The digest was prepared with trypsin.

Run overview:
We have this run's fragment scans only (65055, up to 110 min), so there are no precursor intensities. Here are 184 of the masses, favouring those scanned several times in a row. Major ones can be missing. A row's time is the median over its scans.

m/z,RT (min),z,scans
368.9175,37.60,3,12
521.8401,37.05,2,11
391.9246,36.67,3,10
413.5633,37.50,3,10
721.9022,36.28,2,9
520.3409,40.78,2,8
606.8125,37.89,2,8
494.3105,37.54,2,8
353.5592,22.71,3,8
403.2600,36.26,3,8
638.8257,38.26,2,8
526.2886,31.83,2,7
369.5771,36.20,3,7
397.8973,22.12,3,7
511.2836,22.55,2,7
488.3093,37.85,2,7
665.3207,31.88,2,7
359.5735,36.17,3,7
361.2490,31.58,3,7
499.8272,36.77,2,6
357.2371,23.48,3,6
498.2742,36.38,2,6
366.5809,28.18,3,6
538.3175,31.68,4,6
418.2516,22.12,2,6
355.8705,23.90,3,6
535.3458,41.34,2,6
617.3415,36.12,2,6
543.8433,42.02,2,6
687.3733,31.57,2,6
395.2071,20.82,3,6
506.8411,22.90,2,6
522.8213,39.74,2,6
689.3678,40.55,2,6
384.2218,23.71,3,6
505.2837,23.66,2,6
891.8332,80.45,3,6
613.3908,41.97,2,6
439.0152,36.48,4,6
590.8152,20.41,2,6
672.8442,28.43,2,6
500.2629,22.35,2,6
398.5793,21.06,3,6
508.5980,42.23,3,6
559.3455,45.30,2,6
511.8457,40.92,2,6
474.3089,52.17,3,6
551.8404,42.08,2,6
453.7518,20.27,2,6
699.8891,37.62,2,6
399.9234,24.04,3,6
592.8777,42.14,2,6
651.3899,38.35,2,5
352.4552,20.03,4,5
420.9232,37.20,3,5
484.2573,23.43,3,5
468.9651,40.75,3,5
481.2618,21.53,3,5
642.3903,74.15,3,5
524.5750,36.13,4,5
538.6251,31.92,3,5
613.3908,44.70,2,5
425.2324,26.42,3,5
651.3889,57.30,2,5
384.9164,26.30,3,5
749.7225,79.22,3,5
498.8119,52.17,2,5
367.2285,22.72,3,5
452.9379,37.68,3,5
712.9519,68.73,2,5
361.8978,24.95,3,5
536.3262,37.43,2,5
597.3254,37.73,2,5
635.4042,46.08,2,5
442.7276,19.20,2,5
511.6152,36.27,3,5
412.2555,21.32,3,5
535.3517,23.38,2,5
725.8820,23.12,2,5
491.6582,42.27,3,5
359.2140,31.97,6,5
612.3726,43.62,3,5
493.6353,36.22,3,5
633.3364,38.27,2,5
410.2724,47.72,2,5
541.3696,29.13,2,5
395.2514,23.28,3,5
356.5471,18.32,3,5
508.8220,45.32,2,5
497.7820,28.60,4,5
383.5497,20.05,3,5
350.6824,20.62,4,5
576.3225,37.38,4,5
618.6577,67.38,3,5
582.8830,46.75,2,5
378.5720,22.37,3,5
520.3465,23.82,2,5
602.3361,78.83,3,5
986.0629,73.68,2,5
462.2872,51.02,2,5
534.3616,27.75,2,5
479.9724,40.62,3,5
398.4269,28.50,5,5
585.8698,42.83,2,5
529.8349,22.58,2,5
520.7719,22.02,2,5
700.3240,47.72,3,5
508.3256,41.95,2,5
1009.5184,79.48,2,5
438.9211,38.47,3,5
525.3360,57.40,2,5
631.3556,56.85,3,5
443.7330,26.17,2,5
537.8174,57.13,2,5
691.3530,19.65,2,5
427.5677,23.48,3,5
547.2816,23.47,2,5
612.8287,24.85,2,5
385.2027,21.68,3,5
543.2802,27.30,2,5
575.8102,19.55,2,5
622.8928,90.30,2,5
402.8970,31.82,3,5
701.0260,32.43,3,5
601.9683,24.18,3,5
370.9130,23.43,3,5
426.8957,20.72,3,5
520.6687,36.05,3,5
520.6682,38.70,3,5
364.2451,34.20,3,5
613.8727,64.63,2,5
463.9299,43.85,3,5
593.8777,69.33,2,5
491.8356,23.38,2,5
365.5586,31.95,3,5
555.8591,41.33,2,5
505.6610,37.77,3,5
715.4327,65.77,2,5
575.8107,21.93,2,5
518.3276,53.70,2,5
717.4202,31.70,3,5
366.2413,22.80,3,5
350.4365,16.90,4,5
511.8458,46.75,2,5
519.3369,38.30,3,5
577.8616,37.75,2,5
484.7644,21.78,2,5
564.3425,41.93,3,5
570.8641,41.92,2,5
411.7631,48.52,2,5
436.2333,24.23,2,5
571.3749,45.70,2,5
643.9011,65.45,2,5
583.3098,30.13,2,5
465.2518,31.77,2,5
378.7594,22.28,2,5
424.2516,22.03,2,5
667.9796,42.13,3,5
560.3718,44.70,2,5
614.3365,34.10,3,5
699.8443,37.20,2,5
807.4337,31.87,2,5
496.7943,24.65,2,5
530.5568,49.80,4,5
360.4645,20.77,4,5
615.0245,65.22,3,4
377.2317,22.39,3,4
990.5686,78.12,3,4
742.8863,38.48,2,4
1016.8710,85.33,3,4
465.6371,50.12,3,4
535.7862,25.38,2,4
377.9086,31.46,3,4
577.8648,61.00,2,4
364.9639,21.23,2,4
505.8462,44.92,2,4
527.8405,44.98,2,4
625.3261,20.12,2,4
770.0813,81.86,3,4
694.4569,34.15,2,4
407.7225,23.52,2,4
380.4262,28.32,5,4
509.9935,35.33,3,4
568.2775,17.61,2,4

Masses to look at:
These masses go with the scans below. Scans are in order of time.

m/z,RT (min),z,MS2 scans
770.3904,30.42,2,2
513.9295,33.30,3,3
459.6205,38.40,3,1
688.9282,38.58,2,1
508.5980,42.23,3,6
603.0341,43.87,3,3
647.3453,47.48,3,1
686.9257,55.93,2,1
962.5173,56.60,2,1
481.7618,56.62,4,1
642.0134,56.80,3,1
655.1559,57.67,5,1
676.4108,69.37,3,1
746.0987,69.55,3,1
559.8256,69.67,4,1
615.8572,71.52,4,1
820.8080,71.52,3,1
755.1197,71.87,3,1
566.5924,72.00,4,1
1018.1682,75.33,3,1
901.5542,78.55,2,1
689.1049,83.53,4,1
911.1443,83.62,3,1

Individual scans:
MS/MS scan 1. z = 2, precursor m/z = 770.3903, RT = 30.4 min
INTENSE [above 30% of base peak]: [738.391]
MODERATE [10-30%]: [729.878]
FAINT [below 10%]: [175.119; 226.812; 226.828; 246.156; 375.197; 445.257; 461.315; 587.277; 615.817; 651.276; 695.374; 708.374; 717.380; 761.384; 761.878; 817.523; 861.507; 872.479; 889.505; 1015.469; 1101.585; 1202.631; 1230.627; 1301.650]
Interpretation: [TMTpro]-RIEADM[Oxidation]EEAR, probability 0.99
Annotation: y_1 175.119 | y_2 246.156 | y_3 375.197 | y_5 651.276 | b_1 461.315 | b_5 889.505 | b_5^2 445.257 | y_5-64 587.277 | y_9-64 1015.469 | b_5-17 872.479 | b_7-64 1101.585 | b_8-64 1230.627 | a_5 861.507 | p-64^2 738.391 | p-18^2 761.384 | p-17^2 761.878

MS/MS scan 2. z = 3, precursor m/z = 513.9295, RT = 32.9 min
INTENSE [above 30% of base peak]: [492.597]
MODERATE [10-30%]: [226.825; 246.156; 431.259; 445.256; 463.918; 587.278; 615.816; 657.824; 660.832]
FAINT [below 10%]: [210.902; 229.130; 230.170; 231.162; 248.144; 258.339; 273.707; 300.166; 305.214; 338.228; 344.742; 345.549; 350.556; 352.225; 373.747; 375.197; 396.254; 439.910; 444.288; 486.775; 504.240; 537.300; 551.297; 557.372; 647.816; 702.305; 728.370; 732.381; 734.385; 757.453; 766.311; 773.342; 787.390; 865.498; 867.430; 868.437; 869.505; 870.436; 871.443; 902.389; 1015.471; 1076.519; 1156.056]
The same neutral mass as scan 1, in a different charge state, but 3 min later. Shared peaks include scan 1's b_5^2, y_2 and y_3.
Interpretation: [TMTpro]-RIEADM[Oxidation]EEAR, probability 0.99
Annotation: y_2 246.156 | y_3 375.197 | y_4 504.240 | y_6 766.311 | b_1^2 231.162 | b_3^2 352.225 | b_5^2 445.256 | b_8^2 647.816 | y_2-17 229.130 | y_5-64 587.278 | y_6-64 702.305 | y_7-64 773.342 | y_8-64 902.389 | y_9-64 1015.471 | b_2-17 557.372 | b_4-17 757.453 | p-64^3 492.597 | intact tag 305.214

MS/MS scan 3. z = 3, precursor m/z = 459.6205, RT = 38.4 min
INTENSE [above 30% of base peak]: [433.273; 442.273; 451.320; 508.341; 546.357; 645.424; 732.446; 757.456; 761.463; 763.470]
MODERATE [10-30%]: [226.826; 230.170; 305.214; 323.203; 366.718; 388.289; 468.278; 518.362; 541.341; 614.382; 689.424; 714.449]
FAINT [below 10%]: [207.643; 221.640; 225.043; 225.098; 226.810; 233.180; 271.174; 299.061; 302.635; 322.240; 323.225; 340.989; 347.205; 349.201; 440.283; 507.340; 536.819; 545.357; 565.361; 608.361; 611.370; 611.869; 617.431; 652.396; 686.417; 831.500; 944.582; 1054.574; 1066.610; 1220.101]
Interpretation: [TMTpro]-QLVSHGK[TMTpro], probability 0.99
Annotation: y_1 451.320 | y_2 508.341 | y_3^2 323.203 | y_4^2 366.718 | y_5 831.500 | y_6 944.582 | b_1 433.273 | b_2 546.357 | b_3 645.424 | b_4-18 714.449 | a_2 518.362 | a_3 617.431 | int(SH) 225.098 | intact tag 305.214

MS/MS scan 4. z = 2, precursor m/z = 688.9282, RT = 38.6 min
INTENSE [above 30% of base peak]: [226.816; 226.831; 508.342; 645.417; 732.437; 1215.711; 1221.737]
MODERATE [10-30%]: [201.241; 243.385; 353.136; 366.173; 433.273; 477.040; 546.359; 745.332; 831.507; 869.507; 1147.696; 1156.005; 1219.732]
Same neutral mass as scan 3, at another charge and at about the same time. The peaks in common include scan 3's b_1, b_2, b_3, y_2 and y_5.
Interpretation: [TMTpro]-QLVSHGK[TMTpro], probability 0.95
Annotation: y_2 508.342 | y_4 732.437 | y_5 831.507 | b_1 433.273 | b_2 546.359 | b_3 645.417 | b_5 869.507

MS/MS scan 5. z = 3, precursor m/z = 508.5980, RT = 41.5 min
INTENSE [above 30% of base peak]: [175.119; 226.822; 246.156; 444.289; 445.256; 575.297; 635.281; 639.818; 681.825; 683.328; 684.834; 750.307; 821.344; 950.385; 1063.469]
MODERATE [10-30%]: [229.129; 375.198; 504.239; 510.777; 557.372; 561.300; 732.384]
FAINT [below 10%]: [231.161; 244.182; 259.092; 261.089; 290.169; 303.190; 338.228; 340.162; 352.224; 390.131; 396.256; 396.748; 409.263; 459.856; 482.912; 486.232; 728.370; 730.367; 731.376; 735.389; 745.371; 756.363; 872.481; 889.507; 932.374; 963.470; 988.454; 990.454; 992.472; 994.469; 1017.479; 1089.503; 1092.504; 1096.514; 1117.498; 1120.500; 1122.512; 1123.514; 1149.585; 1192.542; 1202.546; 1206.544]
Against scan 1, the neutral mass is about 15.99 Da lighter. The peaks in common include scan 1's b_5, b_5^2, y_1, y_2 and y_3. Shifted by that mass: scan 1's y_5 to 635.281.
Interpretation: [TMTpro]-RIEADMEEAR, probability 0.99
Annotation: y_1 175.119 | y_2 246.156 | y_3 375.198 | y_4 504.239 | y_5 635.281 | y_6 750.307 | y_7 821.344 | y_8 950.385 | y_9 1063.469 | b_1^2 231.161 | b_3^2 352.224 | b_5 889.507 | b_5^2 445.256 | b_6^2 510.777 | b_7 1149.585 | b_7^2 575.297 | b_8^2 639.818 | y_2-17 229.129 | y_4-18 486.232 | y_8-18 932.374 | b_2-17 557.372 | b_5-17 872.481 | int(EE) 259.092 | int(ME) 261.089 | int(MEE) 390.131

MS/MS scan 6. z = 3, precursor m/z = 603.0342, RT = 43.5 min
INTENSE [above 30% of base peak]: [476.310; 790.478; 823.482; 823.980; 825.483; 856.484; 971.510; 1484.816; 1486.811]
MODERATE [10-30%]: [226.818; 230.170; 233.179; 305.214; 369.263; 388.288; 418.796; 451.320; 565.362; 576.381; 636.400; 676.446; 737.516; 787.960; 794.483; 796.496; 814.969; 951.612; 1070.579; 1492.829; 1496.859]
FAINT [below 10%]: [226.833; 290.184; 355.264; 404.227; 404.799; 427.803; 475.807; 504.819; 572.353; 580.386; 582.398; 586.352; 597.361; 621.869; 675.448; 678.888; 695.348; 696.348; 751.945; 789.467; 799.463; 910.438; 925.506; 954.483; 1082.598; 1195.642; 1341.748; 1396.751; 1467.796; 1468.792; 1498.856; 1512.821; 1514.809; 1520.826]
Interpretation: [TMTpro]-K[TMTpro]VDGGYQK[TMTpro], probability 0.50; else [TMTpro]-VK[TMTpro]DGGYQK[TMTpro], probability 0.20
Annotation (first sequence): y_1 451.320 | y_4 799.463 | y_5 856.484 | y_6 971.510 | y_7 1070.579 | b_1 737.516 | b_1^2 369.263 | b_2^2 418.796 | b_3 951.612 | b_3^2 476.310 | b_4^2 504.819 | b_7^2 678.888 | y_6-17 954.483 | p-17^3 597.361 | intact tag 305.214

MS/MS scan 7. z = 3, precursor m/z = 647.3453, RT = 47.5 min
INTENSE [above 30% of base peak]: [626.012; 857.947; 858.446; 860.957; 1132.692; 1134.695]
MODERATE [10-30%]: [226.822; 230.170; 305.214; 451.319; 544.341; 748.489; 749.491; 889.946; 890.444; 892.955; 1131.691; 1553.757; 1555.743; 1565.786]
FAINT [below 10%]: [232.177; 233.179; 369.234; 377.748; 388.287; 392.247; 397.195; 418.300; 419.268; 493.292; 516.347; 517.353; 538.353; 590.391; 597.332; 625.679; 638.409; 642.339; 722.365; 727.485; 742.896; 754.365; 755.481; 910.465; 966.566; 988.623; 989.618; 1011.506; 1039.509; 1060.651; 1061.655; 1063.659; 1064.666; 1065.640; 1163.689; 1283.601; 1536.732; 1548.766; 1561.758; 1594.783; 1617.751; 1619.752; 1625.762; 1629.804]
Interpretation: [TMTpro]-STC[Carbamidomethyl]TGVEM[Oxidation]FRK[TMTpro], probability 0.90
Annotation: y_1 451.319 | y_3^2 377.748 | y_10 1548.766 | b_1 392.247 | b_2 493.292 | b_4 754.365 | b_6 910.465 | b_7 1039.509 | y_2-17 590.391 | y_3-17^2 369.234 | y_5-64 966.566 | y_6-64 1065.640 | a_7 1011.506 | p-64^3 626.012 | intact tag 305.214

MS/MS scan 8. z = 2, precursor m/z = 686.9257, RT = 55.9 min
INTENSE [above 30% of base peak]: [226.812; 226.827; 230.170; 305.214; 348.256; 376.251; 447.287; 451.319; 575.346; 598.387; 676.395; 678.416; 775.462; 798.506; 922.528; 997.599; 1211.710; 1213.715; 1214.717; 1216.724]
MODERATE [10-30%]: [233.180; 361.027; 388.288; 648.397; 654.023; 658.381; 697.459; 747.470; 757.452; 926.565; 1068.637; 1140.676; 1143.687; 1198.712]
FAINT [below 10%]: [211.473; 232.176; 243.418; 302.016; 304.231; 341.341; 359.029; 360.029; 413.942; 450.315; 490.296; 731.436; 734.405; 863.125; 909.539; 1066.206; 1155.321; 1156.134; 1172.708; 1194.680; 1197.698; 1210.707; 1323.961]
Interpretation: [TMTpro]-AAQTVFK[TMTpro], probability 0.99
Annotation: y_1 451.319 | y_2 598.387 | y_3 697.459 | y_4 798.506 | y_5 926.565 | y_6 997.599 | b_1 376.251 | b_2 447.287 | b_3 575.346 | b_4 676.395 | b_5 775.462 | b_6 922.528 | y_5-17 909.539 | y_6-18^2 490.296 | b_4-18 658.381 | b_5-18 757.452 | a_1 348.256 | a_4 648.397 | a_5 747.470 | p-17^2 678.416 | intact tag 305.214

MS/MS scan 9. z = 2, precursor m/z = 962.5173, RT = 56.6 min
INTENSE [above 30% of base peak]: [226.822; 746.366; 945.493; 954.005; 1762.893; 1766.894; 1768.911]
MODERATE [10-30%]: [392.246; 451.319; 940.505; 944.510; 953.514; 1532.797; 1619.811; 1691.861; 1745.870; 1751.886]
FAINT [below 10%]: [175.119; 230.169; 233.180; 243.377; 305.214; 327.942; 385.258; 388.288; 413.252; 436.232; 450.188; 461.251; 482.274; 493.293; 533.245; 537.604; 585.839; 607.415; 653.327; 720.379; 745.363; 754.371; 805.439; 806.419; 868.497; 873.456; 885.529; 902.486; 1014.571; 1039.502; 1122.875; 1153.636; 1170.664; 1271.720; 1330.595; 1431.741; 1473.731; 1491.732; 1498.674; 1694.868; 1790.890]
Against scan 7, the neutral mass is about 15.99 Da lighter. Recurring here: scan 7's b_1, b_2, b_4, b_7 and y_1. Shifted by that mass: that scan's y_10 to 1532.797.
Interpretation: [TMTpro]-STC[Carbamidomethyl]TGVEMFRK[TMTpro], probability 0.99
Annotation: y_1 451.319 | y_2 607.415 | y_4 885.529 | y_5 1014.571 | y_7 1170.664 | y_7^2 585.839 | y_8 1271.720 | y_9 1431.741 | y_10 1532.797 | b_1 392.246 | b_2 493.293 | b_3 653.327 | b_4 754.371 | b_7 1039.502 | b_10 1473.731 | y_4-17 868.497 | y_7-17 1153.636 | p-18^2 953.514 | p-17^2 954.005 | intact tag 305.214

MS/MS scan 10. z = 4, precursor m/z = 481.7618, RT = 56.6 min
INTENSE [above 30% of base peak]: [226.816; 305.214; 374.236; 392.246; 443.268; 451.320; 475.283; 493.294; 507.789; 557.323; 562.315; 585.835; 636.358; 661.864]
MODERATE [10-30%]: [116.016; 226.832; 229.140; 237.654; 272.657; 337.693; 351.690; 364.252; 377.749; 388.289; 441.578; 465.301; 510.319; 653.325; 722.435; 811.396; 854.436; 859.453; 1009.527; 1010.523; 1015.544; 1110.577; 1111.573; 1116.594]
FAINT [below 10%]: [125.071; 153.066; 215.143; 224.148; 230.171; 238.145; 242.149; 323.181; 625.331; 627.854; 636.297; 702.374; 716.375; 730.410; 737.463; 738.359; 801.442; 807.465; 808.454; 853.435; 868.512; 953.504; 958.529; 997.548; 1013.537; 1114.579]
The same neutral mass as scan 9, in a different charge state and at about the same time. The peaks in common include scan 9's b_1, b_2, b_3, y_1 and y_7^2.
Interpretation: [TMTpro]-STC[Carbamidomethyl]TGVEMFRK[TMTpro], probability 0.99
Annotation: y_1 451.320 | y_3^2 377.749 | y_4^2 443.268 | y_5^2 507.789 | y_6^2 557.323 | y_7^2 585.835 | y_8^2 636.358 | y_9^2 716.375 | b_1 392.246 | b_2 493.294 | b_3 653.325 | b_5 811.396 | y_3-17 737.463 | y_5-17 997.548 | b_2-18 475.283 | a_1 364.252 | a_2 465.301 | a_3 625.331 | intact tag 305.214

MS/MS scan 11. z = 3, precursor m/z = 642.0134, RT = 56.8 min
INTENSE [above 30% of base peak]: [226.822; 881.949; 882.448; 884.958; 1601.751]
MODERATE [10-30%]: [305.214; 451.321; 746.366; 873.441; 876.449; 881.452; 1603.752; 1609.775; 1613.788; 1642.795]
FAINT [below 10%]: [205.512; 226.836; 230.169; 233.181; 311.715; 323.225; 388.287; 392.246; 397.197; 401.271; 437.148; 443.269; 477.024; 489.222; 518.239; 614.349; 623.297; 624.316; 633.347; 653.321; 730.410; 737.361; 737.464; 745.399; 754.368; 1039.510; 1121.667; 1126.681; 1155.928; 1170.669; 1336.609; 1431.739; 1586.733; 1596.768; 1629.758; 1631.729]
The same neutral mass as scan 10, in a different charge state and at about the same time. Recurring here: that scan's b_1, b_3, y_1 and y_4^2.
Interpretation: [TMTpro]-STC[Carbamidomethyl]TGVEMFRK[TMTpro], probability 0.90
Annotation: y_1 451.321 | y_4^2 443.269 | y_7 1170.669 | y_9 1431.739 | b_1 392.246 | b_3 653.321 | b_4 754.368 | b_7 1039.510 | b_10^2 737.361 | y_3-17 737.464 | intact tag 305.214

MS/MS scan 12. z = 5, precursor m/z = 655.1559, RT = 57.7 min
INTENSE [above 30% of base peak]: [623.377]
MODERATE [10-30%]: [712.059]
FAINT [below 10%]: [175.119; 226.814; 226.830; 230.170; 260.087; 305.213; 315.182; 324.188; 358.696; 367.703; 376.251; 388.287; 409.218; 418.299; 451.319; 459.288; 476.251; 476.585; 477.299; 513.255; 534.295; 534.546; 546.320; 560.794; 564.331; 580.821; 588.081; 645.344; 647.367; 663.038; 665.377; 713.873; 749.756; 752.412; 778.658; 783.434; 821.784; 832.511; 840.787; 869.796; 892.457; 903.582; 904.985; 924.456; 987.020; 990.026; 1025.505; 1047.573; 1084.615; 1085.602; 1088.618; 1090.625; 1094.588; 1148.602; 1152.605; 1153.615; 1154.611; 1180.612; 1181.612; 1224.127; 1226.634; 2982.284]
Interpretation: [TMTpro]-ATSTSGDTLFQK[TMTpro]HEGFK[TMTpro]DAYR, probability 0.99
Annotation: y_1 175.119 | y_3 409.218 | y_7^2 580.821 | y_8^2 645.344 | y_9^2 713.873 | y_9^3 476.251 | y_11^3 663.038 | y_12^3 712.059 | y_13^3 749.756 | y_14^3 783.434 | y_15^3 821.784 | y_16^3 840.787 | y_17^3 869.796 | b_1 376.251 | b_2 477.299 | b_3 564.331 | b_4 665.377 | b_5 752.412 | b_7 924.456 | b_8 1025.505 | y_6-18 1085.602 | b_2-18 459.288 | b_3-18 546.320 | b_4-18 647.367 | int(SGD) 260.087 | intact tag 305.213 | y_9^3 13C 476.585

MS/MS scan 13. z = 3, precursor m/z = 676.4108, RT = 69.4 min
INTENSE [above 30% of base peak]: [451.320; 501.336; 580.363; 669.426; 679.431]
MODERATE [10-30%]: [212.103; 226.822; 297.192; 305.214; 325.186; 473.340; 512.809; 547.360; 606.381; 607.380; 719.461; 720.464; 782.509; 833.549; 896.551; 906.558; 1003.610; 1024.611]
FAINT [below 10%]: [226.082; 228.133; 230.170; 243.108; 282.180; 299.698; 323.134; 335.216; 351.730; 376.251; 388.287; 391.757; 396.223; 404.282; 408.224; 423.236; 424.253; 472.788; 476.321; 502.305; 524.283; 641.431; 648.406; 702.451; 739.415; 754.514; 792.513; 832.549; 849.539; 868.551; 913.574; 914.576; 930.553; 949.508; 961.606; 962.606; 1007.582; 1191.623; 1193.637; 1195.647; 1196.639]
Interpretation: [TMTpro]-PVPALNQPGGIVEK[TMTpro], probability 0.99
Annotation: y_1 451.320 | y_2 580.363 | y_3 679.431 | y_4 792.513 | y_5 849.539 | y_6 906.558 | y_7 1003.610 | y_7^2 502.305 | b_2 501.336 | b_4 669.426 | b_5 782.509 | b_6 896.551 | b_7 1024.611 | b_7-17 1007.582 | a_2 473.340 | a_4 641.431 | a_5 754.514 | a_6 868.551 | int(PGG) 212.103 | int(LN) 228.133 | int(NQ) 243.108 | int(PAL) 282.180 | int(PGGI) 325.186 | int(PALN) 396.223 | int(PGGIV) 424.253 | int(PALNQ) 524.283 | intact tag 305.214

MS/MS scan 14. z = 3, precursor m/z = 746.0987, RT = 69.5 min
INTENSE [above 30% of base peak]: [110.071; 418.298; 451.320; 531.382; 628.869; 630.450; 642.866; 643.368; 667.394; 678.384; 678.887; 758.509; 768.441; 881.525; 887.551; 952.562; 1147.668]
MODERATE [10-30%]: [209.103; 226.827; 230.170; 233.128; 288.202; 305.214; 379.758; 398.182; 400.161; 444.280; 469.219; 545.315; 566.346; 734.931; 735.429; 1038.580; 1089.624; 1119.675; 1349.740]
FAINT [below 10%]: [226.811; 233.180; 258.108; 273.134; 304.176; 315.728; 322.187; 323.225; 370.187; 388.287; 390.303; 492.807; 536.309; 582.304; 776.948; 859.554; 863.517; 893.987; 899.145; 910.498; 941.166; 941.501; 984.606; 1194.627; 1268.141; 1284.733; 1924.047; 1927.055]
Interpretation: [TMTpro]-LLVQEPYHAITTDK[TMTpro], probability 0.99
Annotation: y_1 451.320 | y_2 566.346 | y_3 667.394 | y_4 768.441 | y_5 881.525 | y_6 952.562 | y_7 1089.624 | y_7^2 545.315 | y_9 1349.740 | b_1 418.298 | b_2 531.382 | b_3 630.450 | b_4 758.509 | b_5 887.551 | b_6 984.606 | b_7 1147.668 | b_8 1284.733 | b_8^2 642.866 | b_9^2 678.384 | b_10^2 734.931 | y_5-18 863.517 | y_7-18^2 536.309 | a_1 390.303 | a_5 859.554 | a_7 1119.675 | int(HA) 209.103 | int(QE) 258.108 | int(HAI) 322.187 | int(PYH) 398.182 | int(PYHA) 469.219 | int(PYHAI) 582.304 | immonium H 110.071 | intact tag 305.214 | b_8^2 13C 643.368 | b_9^2 13C 678.887 | b_10^2 13C 735.429

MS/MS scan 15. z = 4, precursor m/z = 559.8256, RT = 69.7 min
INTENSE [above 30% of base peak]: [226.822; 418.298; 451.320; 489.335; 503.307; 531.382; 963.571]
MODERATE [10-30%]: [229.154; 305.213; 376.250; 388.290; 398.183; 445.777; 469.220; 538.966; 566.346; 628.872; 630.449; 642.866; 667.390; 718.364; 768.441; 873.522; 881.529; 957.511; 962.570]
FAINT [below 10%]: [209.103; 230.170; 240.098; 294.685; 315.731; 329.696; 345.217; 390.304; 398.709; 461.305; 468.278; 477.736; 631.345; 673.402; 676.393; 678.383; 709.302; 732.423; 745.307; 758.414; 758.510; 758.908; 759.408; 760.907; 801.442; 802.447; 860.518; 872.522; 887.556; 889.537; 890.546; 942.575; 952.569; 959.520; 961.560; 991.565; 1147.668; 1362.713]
Same neutral mass as scan 14, in a different charge state and at about the same time. The peaks in common include that scan's b_8^2, b_9^2, y_1, y_2, y_3, y_4, y_5 and y_6.
Interpretation: [TMTpro]-LLVQEPYHAITTDK[TMTpro], probability 0.99
Annotation: y_1 451.320 | y_2 566.346 | y_3 667.390 | y_4 768.441 | y_5 881.529 | y_6 952.569 | b_1 418.298 | b_2 531.382 | b_3 630.449 | b_4 758.510 | b_5 887.556 | b_7 1147.668 | b_8^2 642.866 | b_9^2 678.383 | a_1 390.304 | int(PYH) 398.183 | int(PYHA) 469.220 | intact tag 305.213

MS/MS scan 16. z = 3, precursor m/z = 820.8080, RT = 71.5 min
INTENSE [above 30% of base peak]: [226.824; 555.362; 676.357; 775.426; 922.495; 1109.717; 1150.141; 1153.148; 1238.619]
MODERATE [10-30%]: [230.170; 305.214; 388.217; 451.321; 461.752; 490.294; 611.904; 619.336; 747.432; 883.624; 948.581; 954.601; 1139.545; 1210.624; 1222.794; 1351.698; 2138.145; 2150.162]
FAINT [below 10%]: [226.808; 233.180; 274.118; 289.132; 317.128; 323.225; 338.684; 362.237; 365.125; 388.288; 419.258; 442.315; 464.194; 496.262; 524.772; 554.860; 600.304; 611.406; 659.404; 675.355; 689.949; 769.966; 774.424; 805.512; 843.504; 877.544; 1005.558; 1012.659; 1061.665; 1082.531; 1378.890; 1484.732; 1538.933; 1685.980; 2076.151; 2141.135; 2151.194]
Interpretation: [TMTpro]-GGAEGVFC[Carbamidomethyl]GVLPEK[TMTpro]K[TMTpro], probability 0.99
Annotation: y_1 451.321 | y_2 883.624 | y_2^2 442.315 | y_3 1012.659 | y_4 1109.717 | y_4^2 555.362 | y_5 1222.794 | y_5^2 611.904 | y_7 1378.890 | y_7^2 689.949 | y_8 1538.933 | y_8^2 769.966 | y_9 1685.980 | y_9^2 843.504 | b_1 362.237 | b_2 419.258 | b_3 490.294 | b_4 619.336 | b_5 676.357 | b_6 775.426 | b_7 922.495 | b_8 1082.531 | b_9 1139.545 | b_10 1238.619 | b_11 1351.698 | b_14^2 1005.558 | a_6 747.432 | a_10 1210.624 | int(C[Carbamidomethyl]GV) 317.128 | int(FC[Carbamidomethyl]G) 365.125 | int(GVFC[Carbamidomethyl]) 464.194 | int(PEK[TMTpro]) 659.404 | intact tag 305.214

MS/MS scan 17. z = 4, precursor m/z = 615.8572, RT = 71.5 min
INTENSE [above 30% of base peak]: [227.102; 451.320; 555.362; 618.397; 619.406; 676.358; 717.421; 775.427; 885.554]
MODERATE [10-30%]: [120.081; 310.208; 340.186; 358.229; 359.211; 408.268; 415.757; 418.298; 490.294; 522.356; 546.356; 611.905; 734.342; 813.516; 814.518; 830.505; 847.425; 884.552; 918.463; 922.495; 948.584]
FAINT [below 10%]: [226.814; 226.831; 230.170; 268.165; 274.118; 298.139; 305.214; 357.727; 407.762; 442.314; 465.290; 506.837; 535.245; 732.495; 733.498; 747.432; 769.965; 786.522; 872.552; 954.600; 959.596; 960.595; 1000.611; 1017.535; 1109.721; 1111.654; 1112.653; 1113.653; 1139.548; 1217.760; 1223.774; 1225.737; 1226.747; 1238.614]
Same neutral mass as scan 16, in a different charge state and at about the same time. Recurring here: that scan's b_9, b_10, y_1, y_2^2, y_4, y_4^2, y_5^2 and y_8^2.
Interpretation: [TMTpro]-GGAEGVFC[Carbamidomethyl]GVLPEK[TMTpro]K[TMTpro], probability 0.99
Annotation: y_1 451.320 | y_2^2 442.314 | y_3^2 506.837 | y_4 1109.721 | y_4^2 555.362 | y_5^2 611.905 | y_5^3 408.268 | y_8^2 769.965 | b_3 490.294 | b_5 676.358 | b_6 775.427 | b_7 922.495 | b_9 1139.548 | b_10 1238.614 | y_4-18^2 546.356 | a_6 747.432 | int(LPE) 340.186 | immonium F 120.081 | intact tag 305.214
Another precursor seems to contribute: [TMTpro]-ANINIVAIAQGSSER, 3+, precursor 616.35. Ions: y_5 535.245 | b_4 717.421 | y_7 734.342 | b_5 830.505 | y_8 847.425 | y_9 918.463 | b_7 1000.611 | y_10 1017.535

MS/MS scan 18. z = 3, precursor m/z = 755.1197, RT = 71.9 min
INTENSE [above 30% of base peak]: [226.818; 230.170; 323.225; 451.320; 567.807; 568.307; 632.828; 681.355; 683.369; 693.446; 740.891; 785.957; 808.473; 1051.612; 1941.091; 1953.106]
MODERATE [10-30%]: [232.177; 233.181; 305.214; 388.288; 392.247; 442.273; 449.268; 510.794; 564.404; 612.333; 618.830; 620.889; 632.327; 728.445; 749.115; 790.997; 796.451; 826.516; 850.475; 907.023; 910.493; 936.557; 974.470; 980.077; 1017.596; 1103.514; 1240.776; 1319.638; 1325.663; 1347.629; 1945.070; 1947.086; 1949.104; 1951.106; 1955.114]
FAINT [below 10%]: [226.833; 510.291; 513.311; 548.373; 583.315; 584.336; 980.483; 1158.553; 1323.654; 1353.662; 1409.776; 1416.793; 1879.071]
Interpretation: [TMTpro]-SGYALNLK[TMTpro]DELK[TMTpro], probability 0.99
Annotation: y_1 451.320 | y_2 564.404 | y_3 693.446 | y_4 808.473 | y_5 1240.776 | y_5^2 620.889 | y_8^2 790.997 | y_9^2 826.516 | y_11^2 936.557 | b_1 392.247 | b_2 449.268 | b_3 612.333 | b_4 683.369 | b_5 796.451 | b_6 910.493 | b_8^2 728.445 | b_9^2 785.957 | b_10^2 850.475 | b_11^2 907.023 | a_3 584.336 | p-18^3 749.115 | intact tag 305.214

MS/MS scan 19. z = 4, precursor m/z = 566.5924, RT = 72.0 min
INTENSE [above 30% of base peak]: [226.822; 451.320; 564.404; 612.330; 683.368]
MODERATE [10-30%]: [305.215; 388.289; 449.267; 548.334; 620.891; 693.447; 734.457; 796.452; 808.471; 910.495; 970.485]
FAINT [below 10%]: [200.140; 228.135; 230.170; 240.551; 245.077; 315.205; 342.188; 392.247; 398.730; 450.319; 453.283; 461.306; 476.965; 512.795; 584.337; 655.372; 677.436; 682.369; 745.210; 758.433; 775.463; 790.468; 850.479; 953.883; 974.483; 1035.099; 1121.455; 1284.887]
Same neutral mass as scan 18, in a different charge state and at about the same time. Recurring here: that scan's b_5, b_6, b_10^2, y_1, y_2, y_3, y_4 and y_5^2.
Interpretation: [TMTpro]-SGYALNLK[TMTpro]DELK[TMTpro], probability 0.99
Annotation: y_1 451.320 | y_2 564.404 | y_3 693.447 | y_4 808.471 | y_5^2 620.891 | y_6^2 677.436 | y_7^2 734.457 | b_1 392.247 | b_2 449.267 | b_3 612.330 | b_4 683.368 | b_5 796.452 | b_6 910.495 | b_10^2 850.479 | y_4-18 790.468 | a_3 584.337 | a_4 655.372 | int(LN-28) 200.140 | int(LN) 228.135 | int(DE) 245.077 | int(K[TMTpro]D) 548.334 | int(NLK[TMTpro]D) 775.463 | intact tag 305.215

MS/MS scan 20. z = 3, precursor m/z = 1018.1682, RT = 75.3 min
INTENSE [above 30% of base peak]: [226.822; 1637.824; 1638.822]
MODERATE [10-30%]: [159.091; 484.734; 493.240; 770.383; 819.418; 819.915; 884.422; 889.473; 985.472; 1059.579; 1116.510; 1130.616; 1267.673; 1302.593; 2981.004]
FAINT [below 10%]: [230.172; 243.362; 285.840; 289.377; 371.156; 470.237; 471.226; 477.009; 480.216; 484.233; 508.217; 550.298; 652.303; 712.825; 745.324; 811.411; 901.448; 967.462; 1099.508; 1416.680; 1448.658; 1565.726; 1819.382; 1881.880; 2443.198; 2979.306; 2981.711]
Interpretation: [TMTpro]-MNGYNTMWLPGTDHAGIATQSVVER, probability 0.90
Annotation: y_8 889.473 | y_10 1059.579 | y_11 1130.616 | y_12 1267.673 | y_16 1637.824 | y_16^2 819.418 | b_2 550.298 | b_4 770.383 | b_5 884.422 | b_6 985.472 | b_7 1116.510 | b_8 1302.593 | b_6-18 967.462 | int(PGTD) 371.156 | int(PGTDH) 508.217 | immonium W 159.091 | y_16^2 13C 819.915 | y_16 13C 1638.822

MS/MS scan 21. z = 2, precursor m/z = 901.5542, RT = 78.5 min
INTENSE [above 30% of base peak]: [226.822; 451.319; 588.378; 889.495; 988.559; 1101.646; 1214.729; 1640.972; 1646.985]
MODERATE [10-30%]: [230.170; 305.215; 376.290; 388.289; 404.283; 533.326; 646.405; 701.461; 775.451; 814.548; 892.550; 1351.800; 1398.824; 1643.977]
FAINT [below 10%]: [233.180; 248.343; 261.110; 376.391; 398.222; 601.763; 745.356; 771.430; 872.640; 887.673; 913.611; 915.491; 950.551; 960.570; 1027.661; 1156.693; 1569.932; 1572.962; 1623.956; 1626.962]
Interpretation: [TMTpro]-VELENVLLHK[TMTpro], probability 0.99
Annotation: y_1 451.319 | y_2 588.378 | y_3 701.461 | y_4 814.548 | y_5 913.611 | y_6 1027.661 | y_7 1156.693 | y_9 1398.824 | b_1 404.283 | b_2 533.326 | b_3 646.405 | b_4 775.451 | b_5 889.495 | b_6 988.559 | b_7 1101.646 | b_8 1214.729 | b_9 1351.800 | a_1 376.290 | a_6 960.570 | p-18^2 892.550 | intact tag 305.215

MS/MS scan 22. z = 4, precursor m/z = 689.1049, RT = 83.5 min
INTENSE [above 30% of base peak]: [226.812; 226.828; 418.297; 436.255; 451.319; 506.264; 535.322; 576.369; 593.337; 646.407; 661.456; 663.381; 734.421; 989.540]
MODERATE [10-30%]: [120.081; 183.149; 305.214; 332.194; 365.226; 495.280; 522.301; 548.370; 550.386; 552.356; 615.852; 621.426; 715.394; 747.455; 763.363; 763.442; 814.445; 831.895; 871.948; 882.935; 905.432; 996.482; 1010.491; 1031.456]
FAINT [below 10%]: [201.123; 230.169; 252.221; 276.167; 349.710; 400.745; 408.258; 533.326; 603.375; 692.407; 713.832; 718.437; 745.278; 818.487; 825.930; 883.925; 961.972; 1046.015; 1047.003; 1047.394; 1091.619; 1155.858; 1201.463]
Interpretation: [TMTpro]-MVQAPIFHVNADDPEAVAFVTR + a sodium ion in place of a proton (+21.982 Da) (site open), probability 0.90
Annotation: y_2 276.167 | y_4 522.301 | y_5 593.337 | y_6 692.407 | y_7 763.442 | y_9 989.540 | y_9^2 495.280 | y_13^2 713.832 | y_14^2 763.363 | y_15^2 831.895 | y_16^2 905.432 | y_17^2 961.972 | y_18^2 1010.491 | y_19^2 1046.015 | b_1 436.255 | b_2 535.322 | b_3 663.381 | b_4 734.421 | b_7 1091.619 | b_13^2 882.935 | a_1 408.258 | immonium F 120.081 | intact tag 305.214

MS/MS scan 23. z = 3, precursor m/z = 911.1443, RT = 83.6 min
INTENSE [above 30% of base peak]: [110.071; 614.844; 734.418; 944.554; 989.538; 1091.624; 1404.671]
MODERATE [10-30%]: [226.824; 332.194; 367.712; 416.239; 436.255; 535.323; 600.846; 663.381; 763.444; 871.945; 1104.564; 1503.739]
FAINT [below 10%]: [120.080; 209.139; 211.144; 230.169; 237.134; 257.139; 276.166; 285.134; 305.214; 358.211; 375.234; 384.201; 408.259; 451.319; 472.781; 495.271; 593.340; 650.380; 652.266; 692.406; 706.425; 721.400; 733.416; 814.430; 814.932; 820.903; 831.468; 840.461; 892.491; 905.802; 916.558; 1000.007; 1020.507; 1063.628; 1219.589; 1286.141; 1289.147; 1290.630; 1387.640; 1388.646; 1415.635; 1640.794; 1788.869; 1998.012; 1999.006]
Relative to scan 22, this peptide measures about 21.98 Da lighter. Shared peaks include scan 22's b_4, b_7, y_2, y_5, y_6, y_7, y_9 and y_9^2. Moved by the same mass, divided by the ion's charge: scan 22's b_13^2 to 871.945, y_15^2 to 820.903.
Interpretation: [TMTpro]-MVQAPIFHVNADDPEAVAFVTR, probability 0.99
Annotation: y_2 276.166 | y_3 375.234 | y_5 593.340 | y_6 692.406 | y_7 763.444 | y_8 892.491 | y_9 989.538 | y_9^2 495.271 | y_10 1104.564 | y_11 1219.589 | y_12 1290.630 | y_13 1404.671 | y_14 1503.739 | y_15 1640.794 | y_15^2 820.903 | y_18 1998.012 | b_1 436.255 | b_2 535.323 | b_3 663.381 | b_4 734.418 | b_5 831.468 | b_6 944.554 | b_7 1091.624 | b_8^2 614.844 | b_10^2 721.400 | b_12^2 814.430 | b_13^2 871.945 | b_16^2 1020.507 | y_3-17 358.211 | y_13-17 1387.640 | a_1 408.259 | a_4 706.425 | a_6 916.558 | a_7 1063.628 | int(HV-28) 209.139 | int(PI) 211.144 | int(HV) 237.134 | int(FH-28) 257.139 | int(FH) 285.134 | int(FHV) 384.201 | immonium H 110.071 | immonium F 120.080 | intact tag 305.214 | b_12^2 13C 814.932 | y_13-17 13C 1388.646 | y_18 13C 1999.006

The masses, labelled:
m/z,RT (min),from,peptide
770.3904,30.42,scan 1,[TMTpro]-RIEADM[Oxidation]EEAR
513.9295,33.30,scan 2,[TMTpro]-RIEADM[Oxidation]EEAR
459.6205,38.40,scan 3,[TMTpro]-QLVSHGK[TMTpro]
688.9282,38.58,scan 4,[TMTpro]-QLVSHGK[TMTpro]
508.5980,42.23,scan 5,[TMTpro]-RIEADMEEAR
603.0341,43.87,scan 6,[TMTpro]-K[TMTpro]VDGGYQK[TMTpro] (uncertain)
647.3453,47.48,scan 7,[TMTpro]-STC[Carbamidomethyl]TGVEM[Oxidation]FRK[TMTpro]
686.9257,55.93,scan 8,[TMTpro]-AAQTVFK[TMTpro]
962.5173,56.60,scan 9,[TMTpro]-STC[Carbamidomethyl]TGVEMFRK[TMTpro]
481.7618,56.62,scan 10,[TMTpro]-STC[Carbamidomethyl]TGVEMFRK[TMTpro]
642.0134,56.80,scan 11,[TMTpro]-STC[Carbamidomethyl]TGVEMFRK[TMTpro]
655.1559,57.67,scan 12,[TMTpro]-ATSTSGDTLFQK[TMTpro]HEGFK[TMTpro]DAYR
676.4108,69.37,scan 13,[TMTpro]-PVPALNQPGGIVEK[TMTpro]
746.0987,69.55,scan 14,[TMTpro]-LLVQEPYHAITTDK[TMTpro]
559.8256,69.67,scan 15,[TMTpro]-LLVQEPYHAITTDK[TMTpro]
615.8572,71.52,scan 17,[TMTpro]-GGAEGVFC[Carbamidomethyl]GVLPEK[TMTpro]K[TMTpro]
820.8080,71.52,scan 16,[TMTpro]-GGAEGVFC[Carbamidomethyl]GVLPEK[TMTpro]K[TMTpro]
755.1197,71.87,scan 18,[TMTpro]-SGYALNLK[TMTpro]DELK[TMTpro]
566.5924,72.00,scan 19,[TMTpro]-SGYALNLK[TMTpro]DELK[TMTpro]
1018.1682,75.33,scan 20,[TMTpro]-MNGYNTMWLPGTDHAGIATQSVVER
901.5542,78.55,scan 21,[TMTpro]-VELENVLLHK[TMTpro]
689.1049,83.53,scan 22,[TMTpro]-MVQAPIFHVNADDPEAVAFVTR with a sodium ion in place of a proton (+21.982 Da) (unlocalised)
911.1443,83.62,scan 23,[TMTpro]-MVQAPIFHVNADDPEAVAFVTR